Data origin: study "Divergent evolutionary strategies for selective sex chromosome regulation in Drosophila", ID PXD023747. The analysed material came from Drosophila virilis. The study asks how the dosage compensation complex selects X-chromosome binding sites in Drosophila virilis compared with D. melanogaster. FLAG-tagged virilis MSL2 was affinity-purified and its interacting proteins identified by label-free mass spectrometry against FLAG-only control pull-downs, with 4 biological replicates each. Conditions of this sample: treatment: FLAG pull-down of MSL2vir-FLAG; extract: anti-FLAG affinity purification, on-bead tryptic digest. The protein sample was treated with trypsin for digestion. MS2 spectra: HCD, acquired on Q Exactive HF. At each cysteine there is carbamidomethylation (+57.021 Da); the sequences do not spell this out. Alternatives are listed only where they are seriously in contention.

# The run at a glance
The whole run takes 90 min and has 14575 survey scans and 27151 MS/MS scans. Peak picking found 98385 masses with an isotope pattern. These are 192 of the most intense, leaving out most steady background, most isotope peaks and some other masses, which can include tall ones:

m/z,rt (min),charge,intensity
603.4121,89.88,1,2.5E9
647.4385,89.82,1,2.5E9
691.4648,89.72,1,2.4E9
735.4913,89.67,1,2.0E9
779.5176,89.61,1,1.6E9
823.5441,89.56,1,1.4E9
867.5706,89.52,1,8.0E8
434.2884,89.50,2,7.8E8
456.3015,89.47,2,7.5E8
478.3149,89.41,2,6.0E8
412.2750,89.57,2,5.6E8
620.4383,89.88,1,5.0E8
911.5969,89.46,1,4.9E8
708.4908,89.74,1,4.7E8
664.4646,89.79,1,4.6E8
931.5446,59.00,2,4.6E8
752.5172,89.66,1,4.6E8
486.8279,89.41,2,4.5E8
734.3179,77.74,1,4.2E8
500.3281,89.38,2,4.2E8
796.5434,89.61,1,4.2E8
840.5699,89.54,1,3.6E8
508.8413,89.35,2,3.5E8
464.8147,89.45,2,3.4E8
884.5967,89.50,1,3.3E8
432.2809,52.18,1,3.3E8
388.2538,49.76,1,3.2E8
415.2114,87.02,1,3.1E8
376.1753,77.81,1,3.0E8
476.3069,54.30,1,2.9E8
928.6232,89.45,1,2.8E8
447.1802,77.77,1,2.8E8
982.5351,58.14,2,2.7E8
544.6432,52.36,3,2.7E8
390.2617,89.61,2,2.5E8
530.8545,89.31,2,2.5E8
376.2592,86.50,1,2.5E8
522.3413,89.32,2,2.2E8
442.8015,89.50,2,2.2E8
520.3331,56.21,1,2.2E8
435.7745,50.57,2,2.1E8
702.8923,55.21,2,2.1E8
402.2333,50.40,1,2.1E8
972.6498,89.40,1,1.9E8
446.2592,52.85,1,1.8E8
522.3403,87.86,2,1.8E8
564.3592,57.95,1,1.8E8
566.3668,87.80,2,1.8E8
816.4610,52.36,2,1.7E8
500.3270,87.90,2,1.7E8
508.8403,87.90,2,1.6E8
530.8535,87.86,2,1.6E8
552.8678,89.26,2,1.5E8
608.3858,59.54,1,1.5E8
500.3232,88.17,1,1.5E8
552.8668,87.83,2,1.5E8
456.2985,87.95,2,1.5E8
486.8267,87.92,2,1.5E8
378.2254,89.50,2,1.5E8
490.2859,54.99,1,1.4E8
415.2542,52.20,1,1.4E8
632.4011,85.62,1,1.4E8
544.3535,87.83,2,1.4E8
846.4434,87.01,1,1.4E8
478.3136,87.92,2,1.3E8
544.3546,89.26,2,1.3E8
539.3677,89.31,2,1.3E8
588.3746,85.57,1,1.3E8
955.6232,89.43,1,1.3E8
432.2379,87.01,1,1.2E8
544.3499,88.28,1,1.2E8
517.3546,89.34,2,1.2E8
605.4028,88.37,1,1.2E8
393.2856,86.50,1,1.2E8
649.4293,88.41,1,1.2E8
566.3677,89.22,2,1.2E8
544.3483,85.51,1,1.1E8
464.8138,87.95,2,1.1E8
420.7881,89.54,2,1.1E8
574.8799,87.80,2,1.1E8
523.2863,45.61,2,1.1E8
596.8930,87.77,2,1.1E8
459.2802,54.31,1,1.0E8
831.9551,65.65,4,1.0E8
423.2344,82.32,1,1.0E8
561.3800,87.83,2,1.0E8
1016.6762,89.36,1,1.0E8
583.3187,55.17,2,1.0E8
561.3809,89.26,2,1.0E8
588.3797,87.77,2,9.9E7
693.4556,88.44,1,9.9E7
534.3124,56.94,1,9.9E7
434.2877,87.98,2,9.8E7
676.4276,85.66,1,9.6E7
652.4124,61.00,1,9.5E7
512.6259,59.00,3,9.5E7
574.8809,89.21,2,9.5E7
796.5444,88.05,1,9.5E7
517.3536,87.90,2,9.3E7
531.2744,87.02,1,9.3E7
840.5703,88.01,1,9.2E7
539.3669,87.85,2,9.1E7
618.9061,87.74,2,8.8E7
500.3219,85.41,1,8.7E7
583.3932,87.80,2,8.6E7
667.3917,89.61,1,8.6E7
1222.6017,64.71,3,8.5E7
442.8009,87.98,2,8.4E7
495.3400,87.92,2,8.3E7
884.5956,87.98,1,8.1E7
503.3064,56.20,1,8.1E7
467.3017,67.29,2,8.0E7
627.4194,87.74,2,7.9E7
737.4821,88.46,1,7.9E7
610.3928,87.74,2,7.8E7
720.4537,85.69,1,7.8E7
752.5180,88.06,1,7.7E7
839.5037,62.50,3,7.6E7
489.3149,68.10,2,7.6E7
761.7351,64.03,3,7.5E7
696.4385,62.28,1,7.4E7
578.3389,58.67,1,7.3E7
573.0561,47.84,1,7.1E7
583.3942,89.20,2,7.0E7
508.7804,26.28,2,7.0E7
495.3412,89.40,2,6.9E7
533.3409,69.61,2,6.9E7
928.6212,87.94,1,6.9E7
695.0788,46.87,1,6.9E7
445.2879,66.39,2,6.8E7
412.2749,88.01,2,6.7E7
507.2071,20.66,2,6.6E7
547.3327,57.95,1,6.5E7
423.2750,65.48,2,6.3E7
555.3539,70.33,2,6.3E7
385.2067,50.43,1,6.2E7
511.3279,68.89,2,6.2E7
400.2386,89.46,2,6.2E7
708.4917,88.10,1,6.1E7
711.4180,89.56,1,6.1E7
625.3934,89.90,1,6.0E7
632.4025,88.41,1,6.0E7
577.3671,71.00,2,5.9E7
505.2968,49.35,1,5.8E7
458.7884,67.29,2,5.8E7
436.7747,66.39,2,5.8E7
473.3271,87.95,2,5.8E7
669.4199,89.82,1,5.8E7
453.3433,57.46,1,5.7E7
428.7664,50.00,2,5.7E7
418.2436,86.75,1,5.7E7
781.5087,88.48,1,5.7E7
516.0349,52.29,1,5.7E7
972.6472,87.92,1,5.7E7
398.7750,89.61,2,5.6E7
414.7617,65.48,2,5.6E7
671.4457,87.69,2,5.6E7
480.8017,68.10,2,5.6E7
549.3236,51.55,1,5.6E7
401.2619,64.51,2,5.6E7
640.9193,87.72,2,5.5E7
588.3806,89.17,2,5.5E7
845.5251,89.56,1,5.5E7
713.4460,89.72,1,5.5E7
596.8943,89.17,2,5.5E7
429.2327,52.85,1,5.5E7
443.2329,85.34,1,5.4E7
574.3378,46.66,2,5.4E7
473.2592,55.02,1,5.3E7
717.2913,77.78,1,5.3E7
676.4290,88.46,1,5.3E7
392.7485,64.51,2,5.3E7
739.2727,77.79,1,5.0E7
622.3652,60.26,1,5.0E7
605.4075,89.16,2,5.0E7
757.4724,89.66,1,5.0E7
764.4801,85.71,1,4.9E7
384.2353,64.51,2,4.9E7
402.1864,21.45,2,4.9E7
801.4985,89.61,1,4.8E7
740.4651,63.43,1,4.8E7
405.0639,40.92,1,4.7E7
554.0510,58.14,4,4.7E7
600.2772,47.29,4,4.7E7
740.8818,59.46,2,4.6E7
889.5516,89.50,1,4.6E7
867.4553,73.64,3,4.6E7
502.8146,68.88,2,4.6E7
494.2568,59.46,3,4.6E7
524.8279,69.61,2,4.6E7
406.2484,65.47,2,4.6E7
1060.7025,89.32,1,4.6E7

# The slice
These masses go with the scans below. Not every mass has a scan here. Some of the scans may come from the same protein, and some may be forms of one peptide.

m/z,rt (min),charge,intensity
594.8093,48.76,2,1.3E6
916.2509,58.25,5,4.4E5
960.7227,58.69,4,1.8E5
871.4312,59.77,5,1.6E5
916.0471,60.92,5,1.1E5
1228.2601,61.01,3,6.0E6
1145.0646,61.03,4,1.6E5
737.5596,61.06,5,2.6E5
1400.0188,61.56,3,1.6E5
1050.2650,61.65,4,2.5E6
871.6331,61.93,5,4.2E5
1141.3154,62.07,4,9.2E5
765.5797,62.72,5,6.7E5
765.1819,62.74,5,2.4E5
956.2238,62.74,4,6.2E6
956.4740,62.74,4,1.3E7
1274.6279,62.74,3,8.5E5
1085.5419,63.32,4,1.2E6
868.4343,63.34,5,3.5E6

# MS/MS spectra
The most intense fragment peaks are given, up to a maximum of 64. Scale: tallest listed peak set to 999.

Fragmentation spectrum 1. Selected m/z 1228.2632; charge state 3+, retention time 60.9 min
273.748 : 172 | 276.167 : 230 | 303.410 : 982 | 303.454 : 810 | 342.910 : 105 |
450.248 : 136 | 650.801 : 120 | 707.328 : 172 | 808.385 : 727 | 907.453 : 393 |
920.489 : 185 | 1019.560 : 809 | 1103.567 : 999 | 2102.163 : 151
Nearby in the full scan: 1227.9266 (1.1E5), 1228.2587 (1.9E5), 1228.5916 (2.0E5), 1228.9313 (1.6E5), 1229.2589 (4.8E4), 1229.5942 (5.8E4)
Match: HAQLLLEDVPEEQLQQQM(ox)ESSEPVVTSQTDTR picked at isotope +1 (prob. 85%)
From: Msl-2, isoform A (Dvir\msl-2, B4LSG7)
Annotated peaks: [(1103.567, "y10"), (1019.560, "b9"), (808.385, "y7"), (907.453, "y8"), (276.167, "y2"), (920.489, "b8"), (707.328, "y6"), (450.248, "b4")]

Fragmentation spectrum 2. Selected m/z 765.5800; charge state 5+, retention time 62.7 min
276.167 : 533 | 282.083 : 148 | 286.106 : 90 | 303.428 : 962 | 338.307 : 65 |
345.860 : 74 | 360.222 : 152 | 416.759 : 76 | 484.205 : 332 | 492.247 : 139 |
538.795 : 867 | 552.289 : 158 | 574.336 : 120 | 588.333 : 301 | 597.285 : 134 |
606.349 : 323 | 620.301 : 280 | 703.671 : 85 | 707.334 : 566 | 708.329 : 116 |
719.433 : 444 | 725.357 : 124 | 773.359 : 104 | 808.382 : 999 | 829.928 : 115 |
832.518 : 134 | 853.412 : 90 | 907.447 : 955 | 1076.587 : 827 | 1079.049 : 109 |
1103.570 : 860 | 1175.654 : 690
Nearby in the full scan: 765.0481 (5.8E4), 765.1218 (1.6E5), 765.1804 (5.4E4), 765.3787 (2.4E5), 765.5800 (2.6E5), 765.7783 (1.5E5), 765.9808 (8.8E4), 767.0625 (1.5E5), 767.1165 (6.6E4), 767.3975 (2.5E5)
Match: RHAQLLLEDVPEEQLQQQMESSEPVVTSQTDTR picked at isotope +2 (prob. 75%); or RHAQLLLEDVPEEQLQQQ(deam)MESSEPVVTSQTDTR picked at isotope +1 (prob. 5%)
Deamidation and a 13C precursor both add about 1 Da.
From: Msl-2, isoform A (Dvir\msl-2, B4LSG7), if the peptide is right
Annotated peaks (top candidate): [(808.382, "y7"), (907.447, "y8"), (538.795, "b9²⁺"), (1103.570, "y10"), (1076.587, "b9"), (1175.654, "b10"), (707.334, "y6"), (276.167, "y2"), (719.433, "b6"), (484.205, "internal PEEQ"), (606.349, "b5"), (588.333, "b10²⁺"), (620.301, "y5"), (552.289, "y10²⁺"), (360.222, "b6²⁺"), (492.247, "y4"), (597.285, "internal PEEQL"), (832.518, "b7"), (829.928, "b14²⁺"), (416.759, "b7²⁺")]

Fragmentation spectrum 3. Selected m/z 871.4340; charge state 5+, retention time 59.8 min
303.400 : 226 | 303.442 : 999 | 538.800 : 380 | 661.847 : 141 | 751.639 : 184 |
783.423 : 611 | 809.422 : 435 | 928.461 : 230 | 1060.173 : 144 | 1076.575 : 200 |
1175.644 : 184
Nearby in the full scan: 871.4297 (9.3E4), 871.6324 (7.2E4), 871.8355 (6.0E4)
Match: RHAQLLLEDVPEEQLQQQM(ox)ESSEPVVTSQTDTRMNLR picked at isotope +1 (prob. 55%)
From: Msl-2, isoform A (Dvir\msl-2, B4LSG7), if the peptide is right
Annotated peaks: [(809.422, "y14²⁺"), (538.800, "b9²⁺"), (1076.575, "b9"), (1175.644, "b10")]

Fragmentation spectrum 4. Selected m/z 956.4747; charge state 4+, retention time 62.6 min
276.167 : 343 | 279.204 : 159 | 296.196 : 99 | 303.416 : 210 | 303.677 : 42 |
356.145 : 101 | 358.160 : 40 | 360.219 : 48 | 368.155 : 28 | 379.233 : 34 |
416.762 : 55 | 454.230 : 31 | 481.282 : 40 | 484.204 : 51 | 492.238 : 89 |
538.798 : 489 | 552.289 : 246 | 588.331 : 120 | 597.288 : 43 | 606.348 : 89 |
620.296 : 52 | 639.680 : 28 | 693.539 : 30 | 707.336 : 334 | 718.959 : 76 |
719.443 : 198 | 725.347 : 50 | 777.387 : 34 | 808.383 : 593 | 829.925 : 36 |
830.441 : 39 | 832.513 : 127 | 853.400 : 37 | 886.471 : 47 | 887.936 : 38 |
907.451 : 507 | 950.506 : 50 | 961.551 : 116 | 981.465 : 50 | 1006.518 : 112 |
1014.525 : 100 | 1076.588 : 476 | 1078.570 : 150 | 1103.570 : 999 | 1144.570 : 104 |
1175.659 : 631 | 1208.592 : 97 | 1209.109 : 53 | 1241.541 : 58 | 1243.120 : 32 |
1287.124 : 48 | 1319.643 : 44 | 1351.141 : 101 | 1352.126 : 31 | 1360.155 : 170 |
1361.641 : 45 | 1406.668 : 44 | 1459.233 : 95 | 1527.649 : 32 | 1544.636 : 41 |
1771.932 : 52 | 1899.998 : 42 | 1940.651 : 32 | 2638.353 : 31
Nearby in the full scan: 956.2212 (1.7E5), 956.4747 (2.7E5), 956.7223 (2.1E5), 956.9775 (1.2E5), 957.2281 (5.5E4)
Match: RHAQLLLEDVPEEQLQQQMESSEPVVTSQTDTR picked at isotope +1 (prob. 99%)
From: Msl-2, isoform A (Dvir\msl-2, B4LSG7)
Annotated peaks: [(1103.570, "y10"), (1175.659, "b10"), (808.383, "y7"), (907.451, "y8"), (538.798, "b9²⁺"), (1076.588, "b9"), (276.167, "y2"), (707.336, "y6"), (552.289, "y10²⁺"), (719.443, "b6"), (1360.155, "b23²⁺"), (1078.570, "b18²⁺"), (832.513, "b7"), (588.331, "b10²⁺"), (961.551, "b8"), (1006.518, "y9"), (1144.570, "b30³⁺"), (356.145, "internal PEE"), (1351.141, "b23-H2O²⁺"), (1014.525, "b17²⁺"), (296.196, "internal PVV"), (1208.592, "b20²⁺"), (492.238, "y4"), (606.348, "b5"), (416.762, "b7²⁺"), (620.296, "y5"), (1771.932, "b15"), (484.204, "internal PEEQ"), (950.506, "b16²⁺"), (725.347, "internal PEEQLQ"), (360.219, "b6²⁺"), (1287.124, "b22-NH3²⁺"), (886.471, "b15²⁺"), (1406.668, "y13"), (1319.643, "y12"), (597.288, "internal PEEQL"), (303.677, "b5²⁺"), (1899.998, "b16"), (481.282, "b8²⁺"), (358.160, "internal LED"), (829.925, "b14²⁺"), (1243.120, "b21-H2O²⁺"), (454.230, "y8²⁺")]

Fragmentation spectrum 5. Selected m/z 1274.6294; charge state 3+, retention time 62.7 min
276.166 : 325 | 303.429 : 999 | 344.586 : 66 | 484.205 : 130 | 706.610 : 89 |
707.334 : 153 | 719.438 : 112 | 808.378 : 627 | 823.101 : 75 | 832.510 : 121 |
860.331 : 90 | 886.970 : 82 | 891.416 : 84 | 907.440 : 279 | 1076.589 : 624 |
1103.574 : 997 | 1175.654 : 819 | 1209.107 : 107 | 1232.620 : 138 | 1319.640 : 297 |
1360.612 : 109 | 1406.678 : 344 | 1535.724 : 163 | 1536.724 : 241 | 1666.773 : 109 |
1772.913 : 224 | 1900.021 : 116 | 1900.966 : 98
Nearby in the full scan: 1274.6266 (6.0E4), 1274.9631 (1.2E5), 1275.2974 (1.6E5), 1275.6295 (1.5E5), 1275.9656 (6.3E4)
Match: RHAQLLLEDVPEEQLQQQMESSEPVVTSQTDTR (prob. 90%)
From: Msl-2, isoform A (Dvir\msl-2, B4LSG7)
Annotated peaks: [(1103.574, "y10"), (1175.654, "b10"), (808.378, "y7"), (1076.589, "b9"), (1406.678, "y13"), (276.166, "y2"), (1319.640, "y12"), (907.440, "y8"), (1536.724, "y14+i"), (1535.724, "y14"), (707.334, "y6"), (1232.620, "y11"), (484.205, "internal PEEQ"), (832.510, "b7"), (1900.021, "b16"), (719.438, "b6"), (1666.773, "y15")]

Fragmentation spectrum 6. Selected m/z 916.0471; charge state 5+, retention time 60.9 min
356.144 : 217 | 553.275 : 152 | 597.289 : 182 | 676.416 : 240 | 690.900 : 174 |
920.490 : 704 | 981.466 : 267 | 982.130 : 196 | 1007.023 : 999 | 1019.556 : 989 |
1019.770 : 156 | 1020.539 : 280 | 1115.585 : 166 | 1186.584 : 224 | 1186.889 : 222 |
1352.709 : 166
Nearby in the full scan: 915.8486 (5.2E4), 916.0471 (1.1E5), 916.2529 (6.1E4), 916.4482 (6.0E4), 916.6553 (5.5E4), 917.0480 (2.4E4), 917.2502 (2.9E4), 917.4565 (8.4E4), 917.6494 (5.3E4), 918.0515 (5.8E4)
Match: HAQLLLEDVPEEQLQQQMESSEPVVTSQTDTRM(ox)NLRNHK picked at isotope +1 (prob. 15%); or HAQLLLEDVPEEQLQ(deam)QQMESSEPVVTSQTDTRM(ox)NLRNHK (prob. 10%); or HAQLLLEDVPEEQLQQ(deam)QMESSEPVVTSQTDTRM(ox)NLRNHK (prob. 10%); or HAQLLLEDVPEEQLQQQ(deam)MESSEPVVTSQTDTRM(ox)NLRNHK (prob. 10%)
Deamidation and a 13C precursor both add about 1 Da.
From: Msl-2, isoform A (Dvir\msl-2, B4LSG7), if the peptide is right
Annotated peaks (top candidate): [(1007.023, "y17²⁺"), (1019.556, "b9"), (920.490, "b8"), (676.416, "b6"), (356.144, "internal PEE"), (597.289, "internal PEEQL")]

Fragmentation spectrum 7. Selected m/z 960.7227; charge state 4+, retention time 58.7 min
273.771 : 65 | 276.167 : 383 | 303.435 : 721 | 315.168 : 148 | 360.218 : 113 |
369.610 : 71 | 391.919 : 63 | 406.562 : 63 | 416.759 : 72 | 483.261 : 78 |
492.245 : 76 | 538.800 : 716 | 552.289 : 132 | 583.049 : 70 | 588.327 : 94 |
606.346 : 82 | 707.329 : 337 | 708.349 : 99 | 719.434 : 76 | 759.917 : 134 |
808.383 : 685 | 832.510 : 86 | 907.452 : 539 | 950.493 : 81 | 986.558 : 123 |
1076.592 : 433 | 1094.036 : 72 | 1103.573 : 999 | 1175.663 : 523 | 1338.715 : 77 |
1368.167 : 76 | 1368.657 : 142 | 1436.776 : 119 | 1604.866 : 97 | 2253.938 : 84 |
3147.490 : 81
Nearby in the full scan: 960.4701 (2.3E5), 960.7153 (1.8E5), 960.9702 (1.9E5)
Match: RHAQLLLEDVPEEQLQQQM(ox)ESSEPVVTSQTDTR picked at isotope +2 (prob. 80%)
From: Msl-2, isoform A (Dvir\msl-2, B4LSG7), if the peptide is right
Annotated peaks: [(1103.573, "y10"), (538.800, "b9²⁺"), (808.383, "y7"), (907.452, "y8"), (1175.663, "b10"), (1076.592, "b9"), (276.167, "y2"), (707.329, "y6"), (1368.657, "b23²⁺+i"), (552.289, "y10²⁺"), (360.218, "b6²⁺"), (588.327, "b10²⁺"), (832.510, "b7"), (606.346, "b5"), (950.493, "b16²⁺"), (492.245, "y4"), (1368.167, "b23²⁺"), (719.434, "b6"), (416.759, "b7²⁺")]

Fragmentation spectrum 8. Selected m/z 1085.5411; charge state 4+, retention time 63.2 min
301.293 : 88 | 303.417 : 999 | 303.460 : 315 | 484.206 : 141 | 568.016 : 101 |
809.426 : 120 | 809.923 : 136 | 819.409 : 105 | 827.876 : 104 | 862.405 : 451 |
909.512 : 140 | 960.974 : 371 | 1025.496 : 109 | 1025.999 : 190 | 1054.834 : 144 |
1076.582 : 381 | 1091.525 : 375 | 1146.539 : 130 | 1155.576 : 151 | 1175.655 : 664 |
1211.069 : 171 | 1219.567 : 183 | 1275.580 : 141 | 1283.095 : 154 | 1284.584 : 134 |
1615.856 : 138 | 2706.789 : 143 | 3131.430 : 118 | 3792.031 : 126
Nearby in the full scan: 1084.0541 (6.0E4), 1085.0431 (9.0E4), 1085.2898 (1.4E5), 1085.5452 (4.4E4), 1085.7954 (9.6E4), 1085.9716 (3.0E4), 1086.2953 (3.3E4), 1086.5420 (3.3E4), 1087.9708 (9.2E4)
Match: RHAQLLLEDVPEEQLQQQMESSEPVVTSQTDTRMNLR picked at isotope +3 (prob. 55%)
From: Msl-2, isoform A (Dvir\msl-2, B4LSG7), if the peptide is right
Annotated peaks: [(1175.655, "b10"), (1076.582, "b9"), (960.974, "y17²⁺"), (1025.999, "y18²⁺+i"), (1283.095, "y22²⁺"), (484.206, "internal PEEQ"), (809.923, "y14²⁺+i"), (1146.539, "y20-NH3²⁺"), (809.426, "y14²⁺"), (1025.496, "y18²⁺")]

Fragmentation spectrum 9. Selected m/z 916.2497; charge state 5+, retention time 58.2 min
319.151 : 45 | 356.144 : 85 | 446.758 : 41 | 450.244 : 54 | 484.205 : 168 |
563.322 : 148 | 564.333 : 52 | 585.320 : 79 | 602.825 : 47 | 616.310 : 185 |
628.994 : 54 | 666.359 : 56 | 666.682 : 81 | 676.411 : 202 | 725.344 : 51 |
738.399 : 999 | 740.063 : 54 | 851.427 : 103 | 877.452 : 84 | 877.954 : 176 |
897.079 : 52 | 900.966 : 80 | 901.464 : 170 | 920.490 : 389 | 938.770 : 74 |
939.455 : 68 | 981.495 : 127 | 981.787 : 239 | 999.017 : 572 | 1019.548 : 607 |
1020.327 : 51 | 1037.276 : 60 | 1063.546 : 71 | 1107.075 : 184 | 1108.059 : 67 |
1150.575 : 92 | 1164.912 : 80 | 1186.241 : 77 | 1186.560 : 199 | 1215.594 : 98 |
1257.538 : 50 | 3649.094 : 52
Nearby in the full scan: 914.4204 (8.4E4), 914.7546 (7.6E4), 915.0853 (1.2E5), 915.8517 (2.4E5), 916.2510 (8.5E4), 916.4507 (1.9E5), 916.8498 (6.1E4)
Match: HAQLLLEDVPEEQLQQQM(ox)ESSEPVVTSQTDTRMNLRNHK picked at isotope +2 (prob. 55%); or HAQLLLEDVPEEQLQ(deam)QQM(ox)ESSEPVVTSQTDTRMNLRNHK picked at isotope +1 (prob. 10%); or HAQLLLEDVPEEQLQQ(deam)QM(ox)ESSEPVVTSQTDTRMNLRNHK picked at isotope +1 (prob. 10%); or HAQLLLEDVPEEQLQQQ(deam)M(ox)ESSEPVVTSQTDTRMNLRNHK picked at isotope +1 (prob. 10%)
Deamidation and a 13C precursor both add about 1 Da.
From: Msl-2, isoform A (Dvir\msl-2, B4LSG7), if the peptide is right
Annotated peaks (top candidate): [(1019.548, "b9"), (999.017, "y17²⁺"), (920.490, "b8"), (676.411, "b6"), (1107.075, "y19²⁺"), (901.464, "y15²⁺+i"), (484.205, "internal PEEQ"), (563.322, "b5"), (851.427, "y14²⁺"), (1150.575, "y20²⁺"), (356.144, "internal PEE"), (900.966, "y15²⁺"), (585.320, "y9²⁺"), (1186.241, "y30³⁺"), (1063.546, "y18²⁺"), (666.359, "y17³⁺"), (450.244, "b4"), (725.344, "internal PEEQLQ"), (319.151, "b3-H2O")]

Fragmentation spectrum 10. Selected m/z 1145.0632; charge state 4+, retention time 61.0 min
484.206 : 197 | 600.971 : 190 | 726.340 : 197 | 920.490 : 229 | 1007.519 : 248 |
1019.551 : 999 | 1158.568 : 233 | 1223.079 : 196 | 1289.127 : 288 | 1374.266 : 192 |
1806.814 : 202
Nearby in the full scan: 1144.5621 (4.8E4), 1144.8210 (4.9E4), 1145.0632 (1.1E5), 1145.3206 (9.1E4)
Match: HAQLLLEDVPEEQLQQQMESSEPVVTSQTDTRM(ox)NLRNHK picked at isotope +2 (prob. 40%); or HAQLLLEDVPEEQLQQQM(ox)ESSEPVVTSQTDTRMNLRNHK picked at isotope +2 (prob. 10%)
Same sequence; the site is what is uncertain.
From: Msl-2, isoform A (Dvir\msl-2, B4LSG7), if the peptide is right
Annotated peaks (top candidate): [(1019.551, "b9"), (1158.568, "y20²⁺"), (920.490, "b8"), (484.206, "internal PEEQ"), (1223.079, "y21²⁺")]

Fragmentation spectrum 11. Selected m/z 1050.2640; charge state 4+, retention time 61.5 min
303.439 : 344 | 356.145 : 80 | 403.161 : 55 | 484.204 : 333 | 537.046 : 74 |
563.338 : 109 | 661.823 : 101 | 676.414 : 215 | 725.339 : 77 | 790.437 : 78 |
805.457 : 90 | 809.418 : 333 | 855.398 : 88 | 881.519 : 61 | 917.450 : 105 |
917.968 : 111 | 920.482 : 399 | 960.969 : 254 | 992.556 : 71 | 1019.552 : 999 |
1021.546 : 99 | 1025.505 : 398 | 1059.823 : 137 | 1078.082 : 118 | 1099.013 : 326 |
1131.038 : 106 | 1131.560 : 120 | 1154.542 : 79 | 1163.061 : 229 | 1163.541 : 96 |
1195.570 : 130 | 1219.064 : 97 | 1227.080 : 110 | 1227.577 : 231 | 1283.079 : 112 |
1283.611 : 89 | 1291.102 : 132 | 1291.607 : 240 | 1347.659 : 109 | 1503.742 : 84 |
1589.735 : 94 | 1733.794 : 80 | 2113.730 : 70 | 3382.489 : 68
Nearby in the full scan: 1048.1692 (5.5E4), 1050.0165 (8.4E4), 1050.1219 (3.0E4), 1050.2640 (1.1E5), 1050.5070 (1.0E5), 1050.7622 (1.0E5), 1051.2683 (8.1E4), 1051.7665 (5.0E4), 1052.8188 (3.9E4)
Match: HAQLLLEDVPEEQLQQQM(ox)ESSEPVVTSQTDTRMNLR picked at isotope +2 (prob. 55%); or HAQLLLEDVPEEQ(deam)LQQQM(ox)ESSEPVVTSQTDTRMNLR picked at isotope +1 (prob. 30%)
Deamidation and a 13C precursor both add about 1 Da.
From: Msl-2, isoform A (Dvir\msl-2, B4LSG7)
Annotated peaks (top candidate): [(1019.552, "b9"), (920.482, "b8"), (1025.505, "y18²⁺"), (809.418, "y14²⁺"), (484.204, "internal PEEQ"), (1099.013, "y19²⁺"), (960.969, "y17²⁺"), (1291.607, "y22²⁺+i"), (1227.577, "y21²⁺+i"), (1163.061, "y20²⁺"), (676.414, "b6"), (1059.823, "y27³⁺"), (1291.102, "y22²⁺"), (1227.080, "y21²⁺"), (563.338, "b5"), (1347.659, "y23²⁺"), (1131.038, "y20-CH4SO²⁺"), (917.450, "y16²⁺"), (661.823, "y11²⁺"), (805.457, "b7"), (1503.742, "y13-NH3"), (356.145, "internal PEE"), (1154.542, "y20-NH3²⁺"), (790.437, "y6")]

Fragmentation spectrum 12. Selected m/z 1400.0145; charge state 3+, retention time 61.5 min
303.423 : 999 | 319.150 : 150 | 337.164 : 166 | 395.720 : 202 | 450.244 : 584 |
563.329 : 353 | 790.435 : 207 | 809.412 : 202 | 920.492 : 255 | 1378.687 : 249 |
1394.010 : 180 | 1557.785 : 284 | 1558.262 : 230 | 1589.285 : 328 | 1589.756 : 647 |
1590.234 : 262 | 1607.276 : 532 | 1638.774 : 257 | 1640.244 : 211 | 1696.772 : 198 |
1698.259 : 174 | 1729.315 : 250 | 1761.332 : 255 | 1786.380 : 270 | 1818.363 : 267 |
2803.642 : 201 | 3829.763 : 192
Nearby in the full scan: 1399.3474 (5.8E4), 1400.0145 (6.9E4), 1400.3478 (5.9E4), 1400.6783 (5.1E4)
Match: HAQLLLEDVPEEQLQQQM(ox)ESSEPVVTSQTDTRMNLR picked at isotope +2 (prob. 40%); or HAQLLLEDVPEEQLQ(deam)QQM(ox)ESSEPVVTSQTDTRMNLR picked at isotope +1 (prob. 5%); or HAQLLLEDVPEEQLQQ(deam)QM(ox)ESSEPVVTSQTDTRMNLR picked at isotope +1 (prob. 5%)
Deamidation and a 13C precursor both add about 1 Da.
From: Msl-2, isoform A (Dvir\msl-2, B4LSG7), if the peptide is right
Annotated peaks (top candidate): [(450.244, "b4"), (563.329, "b5"), (1638.774, "y28²⁺"), (920.492, "b8"), (790.435, "y6"), (395.720, "y6²⁺"), (809.412, "y14²⁺"), (337.164, "b3"), (319.150, "b3-H2O")]

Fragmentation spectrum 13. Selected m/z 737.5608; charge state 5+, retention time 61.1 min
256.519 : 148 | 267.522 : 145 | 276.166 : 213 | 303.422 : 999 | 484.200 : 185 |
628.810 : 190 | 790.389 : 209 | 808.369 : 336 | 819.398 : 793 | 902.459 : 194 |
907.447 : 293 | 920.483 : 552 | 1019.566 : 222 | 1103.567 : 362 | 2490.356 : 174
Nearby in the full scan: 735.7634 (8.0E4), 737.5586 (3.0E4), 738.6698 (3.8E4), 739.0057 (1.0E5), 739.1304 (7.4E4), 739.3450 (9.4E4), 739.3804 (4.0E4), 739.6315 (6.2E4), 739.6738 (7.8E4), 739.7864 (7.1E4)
Match: HAQLLLEDVPEEQLQQQM(ox)ESSEPVVTSQTDTR picked at isotope +2 (prob. 55%)
From: Msl-2, isoform A (Dvir\msl-2, B4LSG7), if the peptide is right
Annotated peaks: [(920.483, "b8"), (1103.567, "y10"), (907.447, "y8"), (276.166, "y2"), (484.200, "internal PEEQ")]

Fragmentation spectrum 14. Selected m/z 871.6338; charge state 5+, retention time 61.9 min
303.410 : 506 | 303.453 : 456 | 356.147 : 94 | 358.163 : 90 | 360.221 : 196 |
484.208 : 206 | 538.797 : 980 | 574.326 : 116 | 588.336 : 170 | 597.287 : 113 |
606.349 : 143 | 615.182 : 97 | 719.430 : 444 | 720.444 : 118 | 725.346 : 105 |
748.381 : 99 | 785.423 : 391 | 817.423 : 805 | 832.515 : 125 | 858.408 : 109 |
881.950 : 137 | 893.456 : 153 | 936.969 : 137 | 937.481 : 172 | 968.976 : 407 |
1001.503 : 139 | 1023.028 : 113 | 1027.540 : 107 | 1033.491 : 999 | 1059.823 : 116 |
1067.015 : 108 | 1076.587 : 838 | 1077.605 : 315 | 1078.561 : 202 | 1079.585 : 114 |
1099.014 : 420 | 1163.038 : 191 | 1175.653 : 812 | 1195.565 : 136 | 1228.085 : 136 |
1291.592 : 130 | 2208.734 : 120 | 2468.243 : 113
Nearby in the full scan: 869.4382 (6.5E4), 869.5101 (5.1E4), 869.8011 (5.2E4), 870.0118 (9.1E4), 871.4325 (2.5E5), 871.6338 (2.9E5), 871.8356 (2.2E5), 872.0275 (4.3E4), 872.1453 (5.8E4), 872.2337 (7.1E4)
Match: RHAQLLLEDVPEEQLQQQMESSEPVVTSQTDTRM(ox)NLR picked at isotope +2 (prob. 90%)
From: Msl-2, isoform A (Dvir\msl-2, B4LSG7)
Annotated peaks: [(1033.491, "y18²⁺"), (538.797, "b9²⁺"), (1076.587, "b9"), (1175.653, "b10"), (817.423, "y14²⁺"), (719.430, "b6"), (1099.014, "y19²⁺"), (968.976, "y17²⁺"), (785.423, "y14-CH4SO²⁺"), (484.208, "internal PEEQ"), (1078.561, "b18²⁺"), (360.221, "b6²⁺"), (1163.038, "y20²⁺"), (588.336, "b10²⁺"), (606.349, "b5"), (1001.503, "y18-CH4SO²⁺"), (881.950, "y15²⁺"), (832.515, "b7"), (1059.823, "y27³⁺"), (597.287, "internal PEEQL"), (1067.015, "y19-CH4SO²⁺"), (725.346, "internal PEEQLQ"), (356.147, "internal PEE"), (358.163, "internal LED")]

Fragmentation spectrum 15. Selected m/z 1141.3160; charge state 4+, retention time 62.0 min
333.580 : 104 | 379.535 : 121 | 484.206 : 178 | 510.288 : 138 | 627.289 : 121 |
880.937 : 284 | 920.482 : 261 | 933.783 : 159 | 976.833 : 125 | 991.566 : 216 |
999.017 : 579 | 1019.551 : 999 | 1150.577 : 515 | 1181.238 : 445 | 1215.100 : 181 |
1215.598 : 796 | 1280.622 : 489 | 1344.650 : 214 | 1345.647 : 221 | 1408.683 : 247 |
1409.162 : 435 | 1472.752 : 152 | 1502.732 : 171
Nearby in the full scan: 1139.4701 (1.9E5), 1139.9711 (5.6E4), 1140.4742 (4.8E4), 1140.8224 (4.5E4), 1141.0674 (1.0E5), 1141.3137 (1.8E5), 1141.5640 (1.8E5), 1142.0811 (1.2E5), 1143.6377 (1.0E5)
Match: HAQLLLEDVPEEQLQQQMESSEPVVTSQTDTRMNLRNHK picked at isotope +3 (prob. 55%)
From: Msl-2, isoform A (Dvir\msl-2, B4LSG7), if the peptide is right
Annotated peaks: [(1019.551, "b9"), (1215.598, "y21²⁺+i"), (999.017, "y17²⁺"), (1150.577, "y20²⁺"), (1280.622, "y22²⁺"), (920.482, "b8"), (1408.683, "y24²⁺"), (991.566, "a9"), (1344.650, "y23²⁺"), (1215.100, "y21²⁺"), (484.206, "internal PEEQ"), (1502.732, "b13"), (510.288, "b9²⁺")]

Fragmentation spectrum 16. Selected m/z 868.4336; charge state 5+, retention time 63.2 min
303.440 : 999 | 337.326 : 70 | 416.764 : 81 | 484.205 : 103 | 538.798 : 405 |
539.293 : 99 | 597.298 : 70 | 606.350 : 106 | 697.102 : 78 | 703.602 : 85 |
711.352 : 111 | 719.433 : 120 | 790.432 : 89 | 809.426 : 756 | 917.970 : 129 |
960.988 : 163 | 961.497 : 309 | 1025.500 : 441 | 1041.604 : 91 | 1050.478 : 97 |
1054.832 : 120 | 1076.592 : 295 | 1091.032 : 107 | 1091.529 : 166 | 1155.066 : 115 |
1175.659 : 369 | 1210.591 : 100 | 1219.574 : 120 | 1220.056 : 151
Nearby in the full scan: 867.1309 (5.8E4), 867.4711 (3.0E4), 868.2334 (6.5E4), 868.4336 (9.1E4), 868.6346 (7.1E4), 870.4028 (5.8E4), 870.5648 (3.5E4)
Match: RHAQLLLEDVPEEQLQQQMESSEPVVTSQTDTRMNLR picked at isotope +2 (prob. 70%); or RHAQLLLEDVPEEQLQQ(deam)QMESSEPVVTSQTDTRMNLR picked at isotope +1 (prob. 10%); or RHAQLLLEDVPEEQLQQQ(deam)MESSEPVVTSQTDTRMNLR picked at isotope +1 (prob. 5%)
Deamidation and a 13C precursor both add about 1 Da.
From: Msl-2, isoform A (Dvir\msl-2, B4LSG7)
Annotated peaks (top candidate): [(809.426, "y14²⁺"), (1025.500, "y18²⁺"), (538.798, "b9²⁺"), (1175.659, "b10"), (961.497, "y17²⁺+i"), (1076.592, "b9"), (1091.529, "y19²⁺+i"), (960.988, "y17²⁺"), (719.433, "b6"), (1091.032, "y19²⁺"), (606.350, "b5"), (484.205, "internal PEEQ"), (790.432, "y6"), (416.764, "b7²⁺")]

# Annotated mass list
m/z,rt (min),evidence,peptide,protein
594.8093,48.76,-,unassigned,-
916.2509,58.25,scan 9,HAQLLLEDVPEEQLQQQM(ox)ESSEPVVTSQTDTRMNLRNHK picked at isotope +2 (uncertain),"Dvir\msl-2, if the peptide is right"
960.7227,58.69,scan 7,RHAQLLLEDVPEEQLQQQM(ox)ESSEPVVTSQTDTR picked at isotope +2 (uncertain),"Dvir\msl-2, if the peptide is right"
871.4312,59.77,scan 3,RHAQLLLEDVPEEQLQQQM(ox)ESSEPVVTSQTDTRMNLR picked at isotope +1 (uncertain),"Dvir\msl-2, if the peptide is right"
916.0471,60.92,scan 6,HAQLLLEDVPEEQLQQQMESSEPVVTSQTDTRM(ox)NLRNHK picked at isotope +1 (only a guess),"Dvir\msl-2, if the peptide is right"
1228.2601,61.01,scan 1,HAQLLLEDVPEEQLQQQM(ox)ESSEPVVTSQTDTR picked at isotope +1,Dvir\msl-2
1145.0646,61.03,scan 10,HAQLLLEDVPEEQLQQQMESSEPVVTSQTDTRM(ox)NLRNHK picked at isotope +2 (only a guess),"Dvir\msl-2, if the peptide is right"
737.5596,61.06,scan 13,HAQLLLEDVPEEQLQQQM(ox)ESSEPVVTSQTDTR picked at isotope +2 (uncertain),"Dvir\msl-2, if the peptide is right"
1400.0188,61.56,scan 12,HAQLLLEDVPEEQLQQQM(ox)ESSEPVVTSQTDTRMNLR picked at isotope +2 (only a guess),"Dvir\msl-2, if the peptide is right"
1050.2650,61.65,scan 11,HAQLLLEDVPEEQLQQQM(ox)ESSEPVVTSQTDTRMNLR picked at isotope +2 (uncertain),Dvir\msl-2
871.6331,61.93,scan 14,RHAQLLLEDVPEEQLQQQMESSEPVVTSQTDTRM(ox)NLR picked at isotope +2,Dvir\msl-2
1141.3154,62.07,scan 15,HAQLLLEDVPEEQLQQQMESSEPVVTSQTDTRMNLRNHK picked at isotope +3 (uncertain),"Dvir\msl-2, if the peptide is right"
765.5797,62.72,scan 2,RHAQLLLEDVPEEQLQQQMESSEPVVTSQTDTR picked at isotope +2 (uncertain),"Dvir\msl-2, if the peptide is right"
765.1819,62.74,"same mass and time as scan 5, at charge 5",RHAQLLLEDVPEEQLQQQMESSEPVVTSQTDTR,Dvir\msl-2
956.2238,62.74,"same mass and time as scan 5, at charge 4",RHAQLLLEDVPEEQLQQQMESSEPVVTSQTDTR,Dvir\msl-2
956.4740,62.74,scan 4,RHAQLLLEDVPEEQLQQQMESSEPVVTSQTDTR picked at isotope +1,Dvir\msl-2
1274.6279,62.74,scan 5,RHAQLLLEDVPEEQLQQQMESSEPVVTSQTDTR,Dvir\msl-2
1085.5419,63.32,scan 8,RHAQLLLEDVPEEQLQQQMESSEPVVTSQTDTRMNLR picked at isotope +3 (uncertain),"Dvir\msl-2, if the peptide is right"
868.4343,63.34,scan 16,RHAQLLLEDVPEEQLQQQMESSEPVVTSQTDTRMNLR picked at isotope +2 (uncertain),Dvir\msl-2

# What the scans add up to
- Scans 1, 4, 5, 11, 14 and 16: 4 peptides of Msl-2, isoform A (Dvir\msl-2, B4LSG7). These scans cover residues 334-370 of its 812 residues. Scans 2, 3, 6, 7, 8, 9, 10, 12, 13 and 15 may belong here too.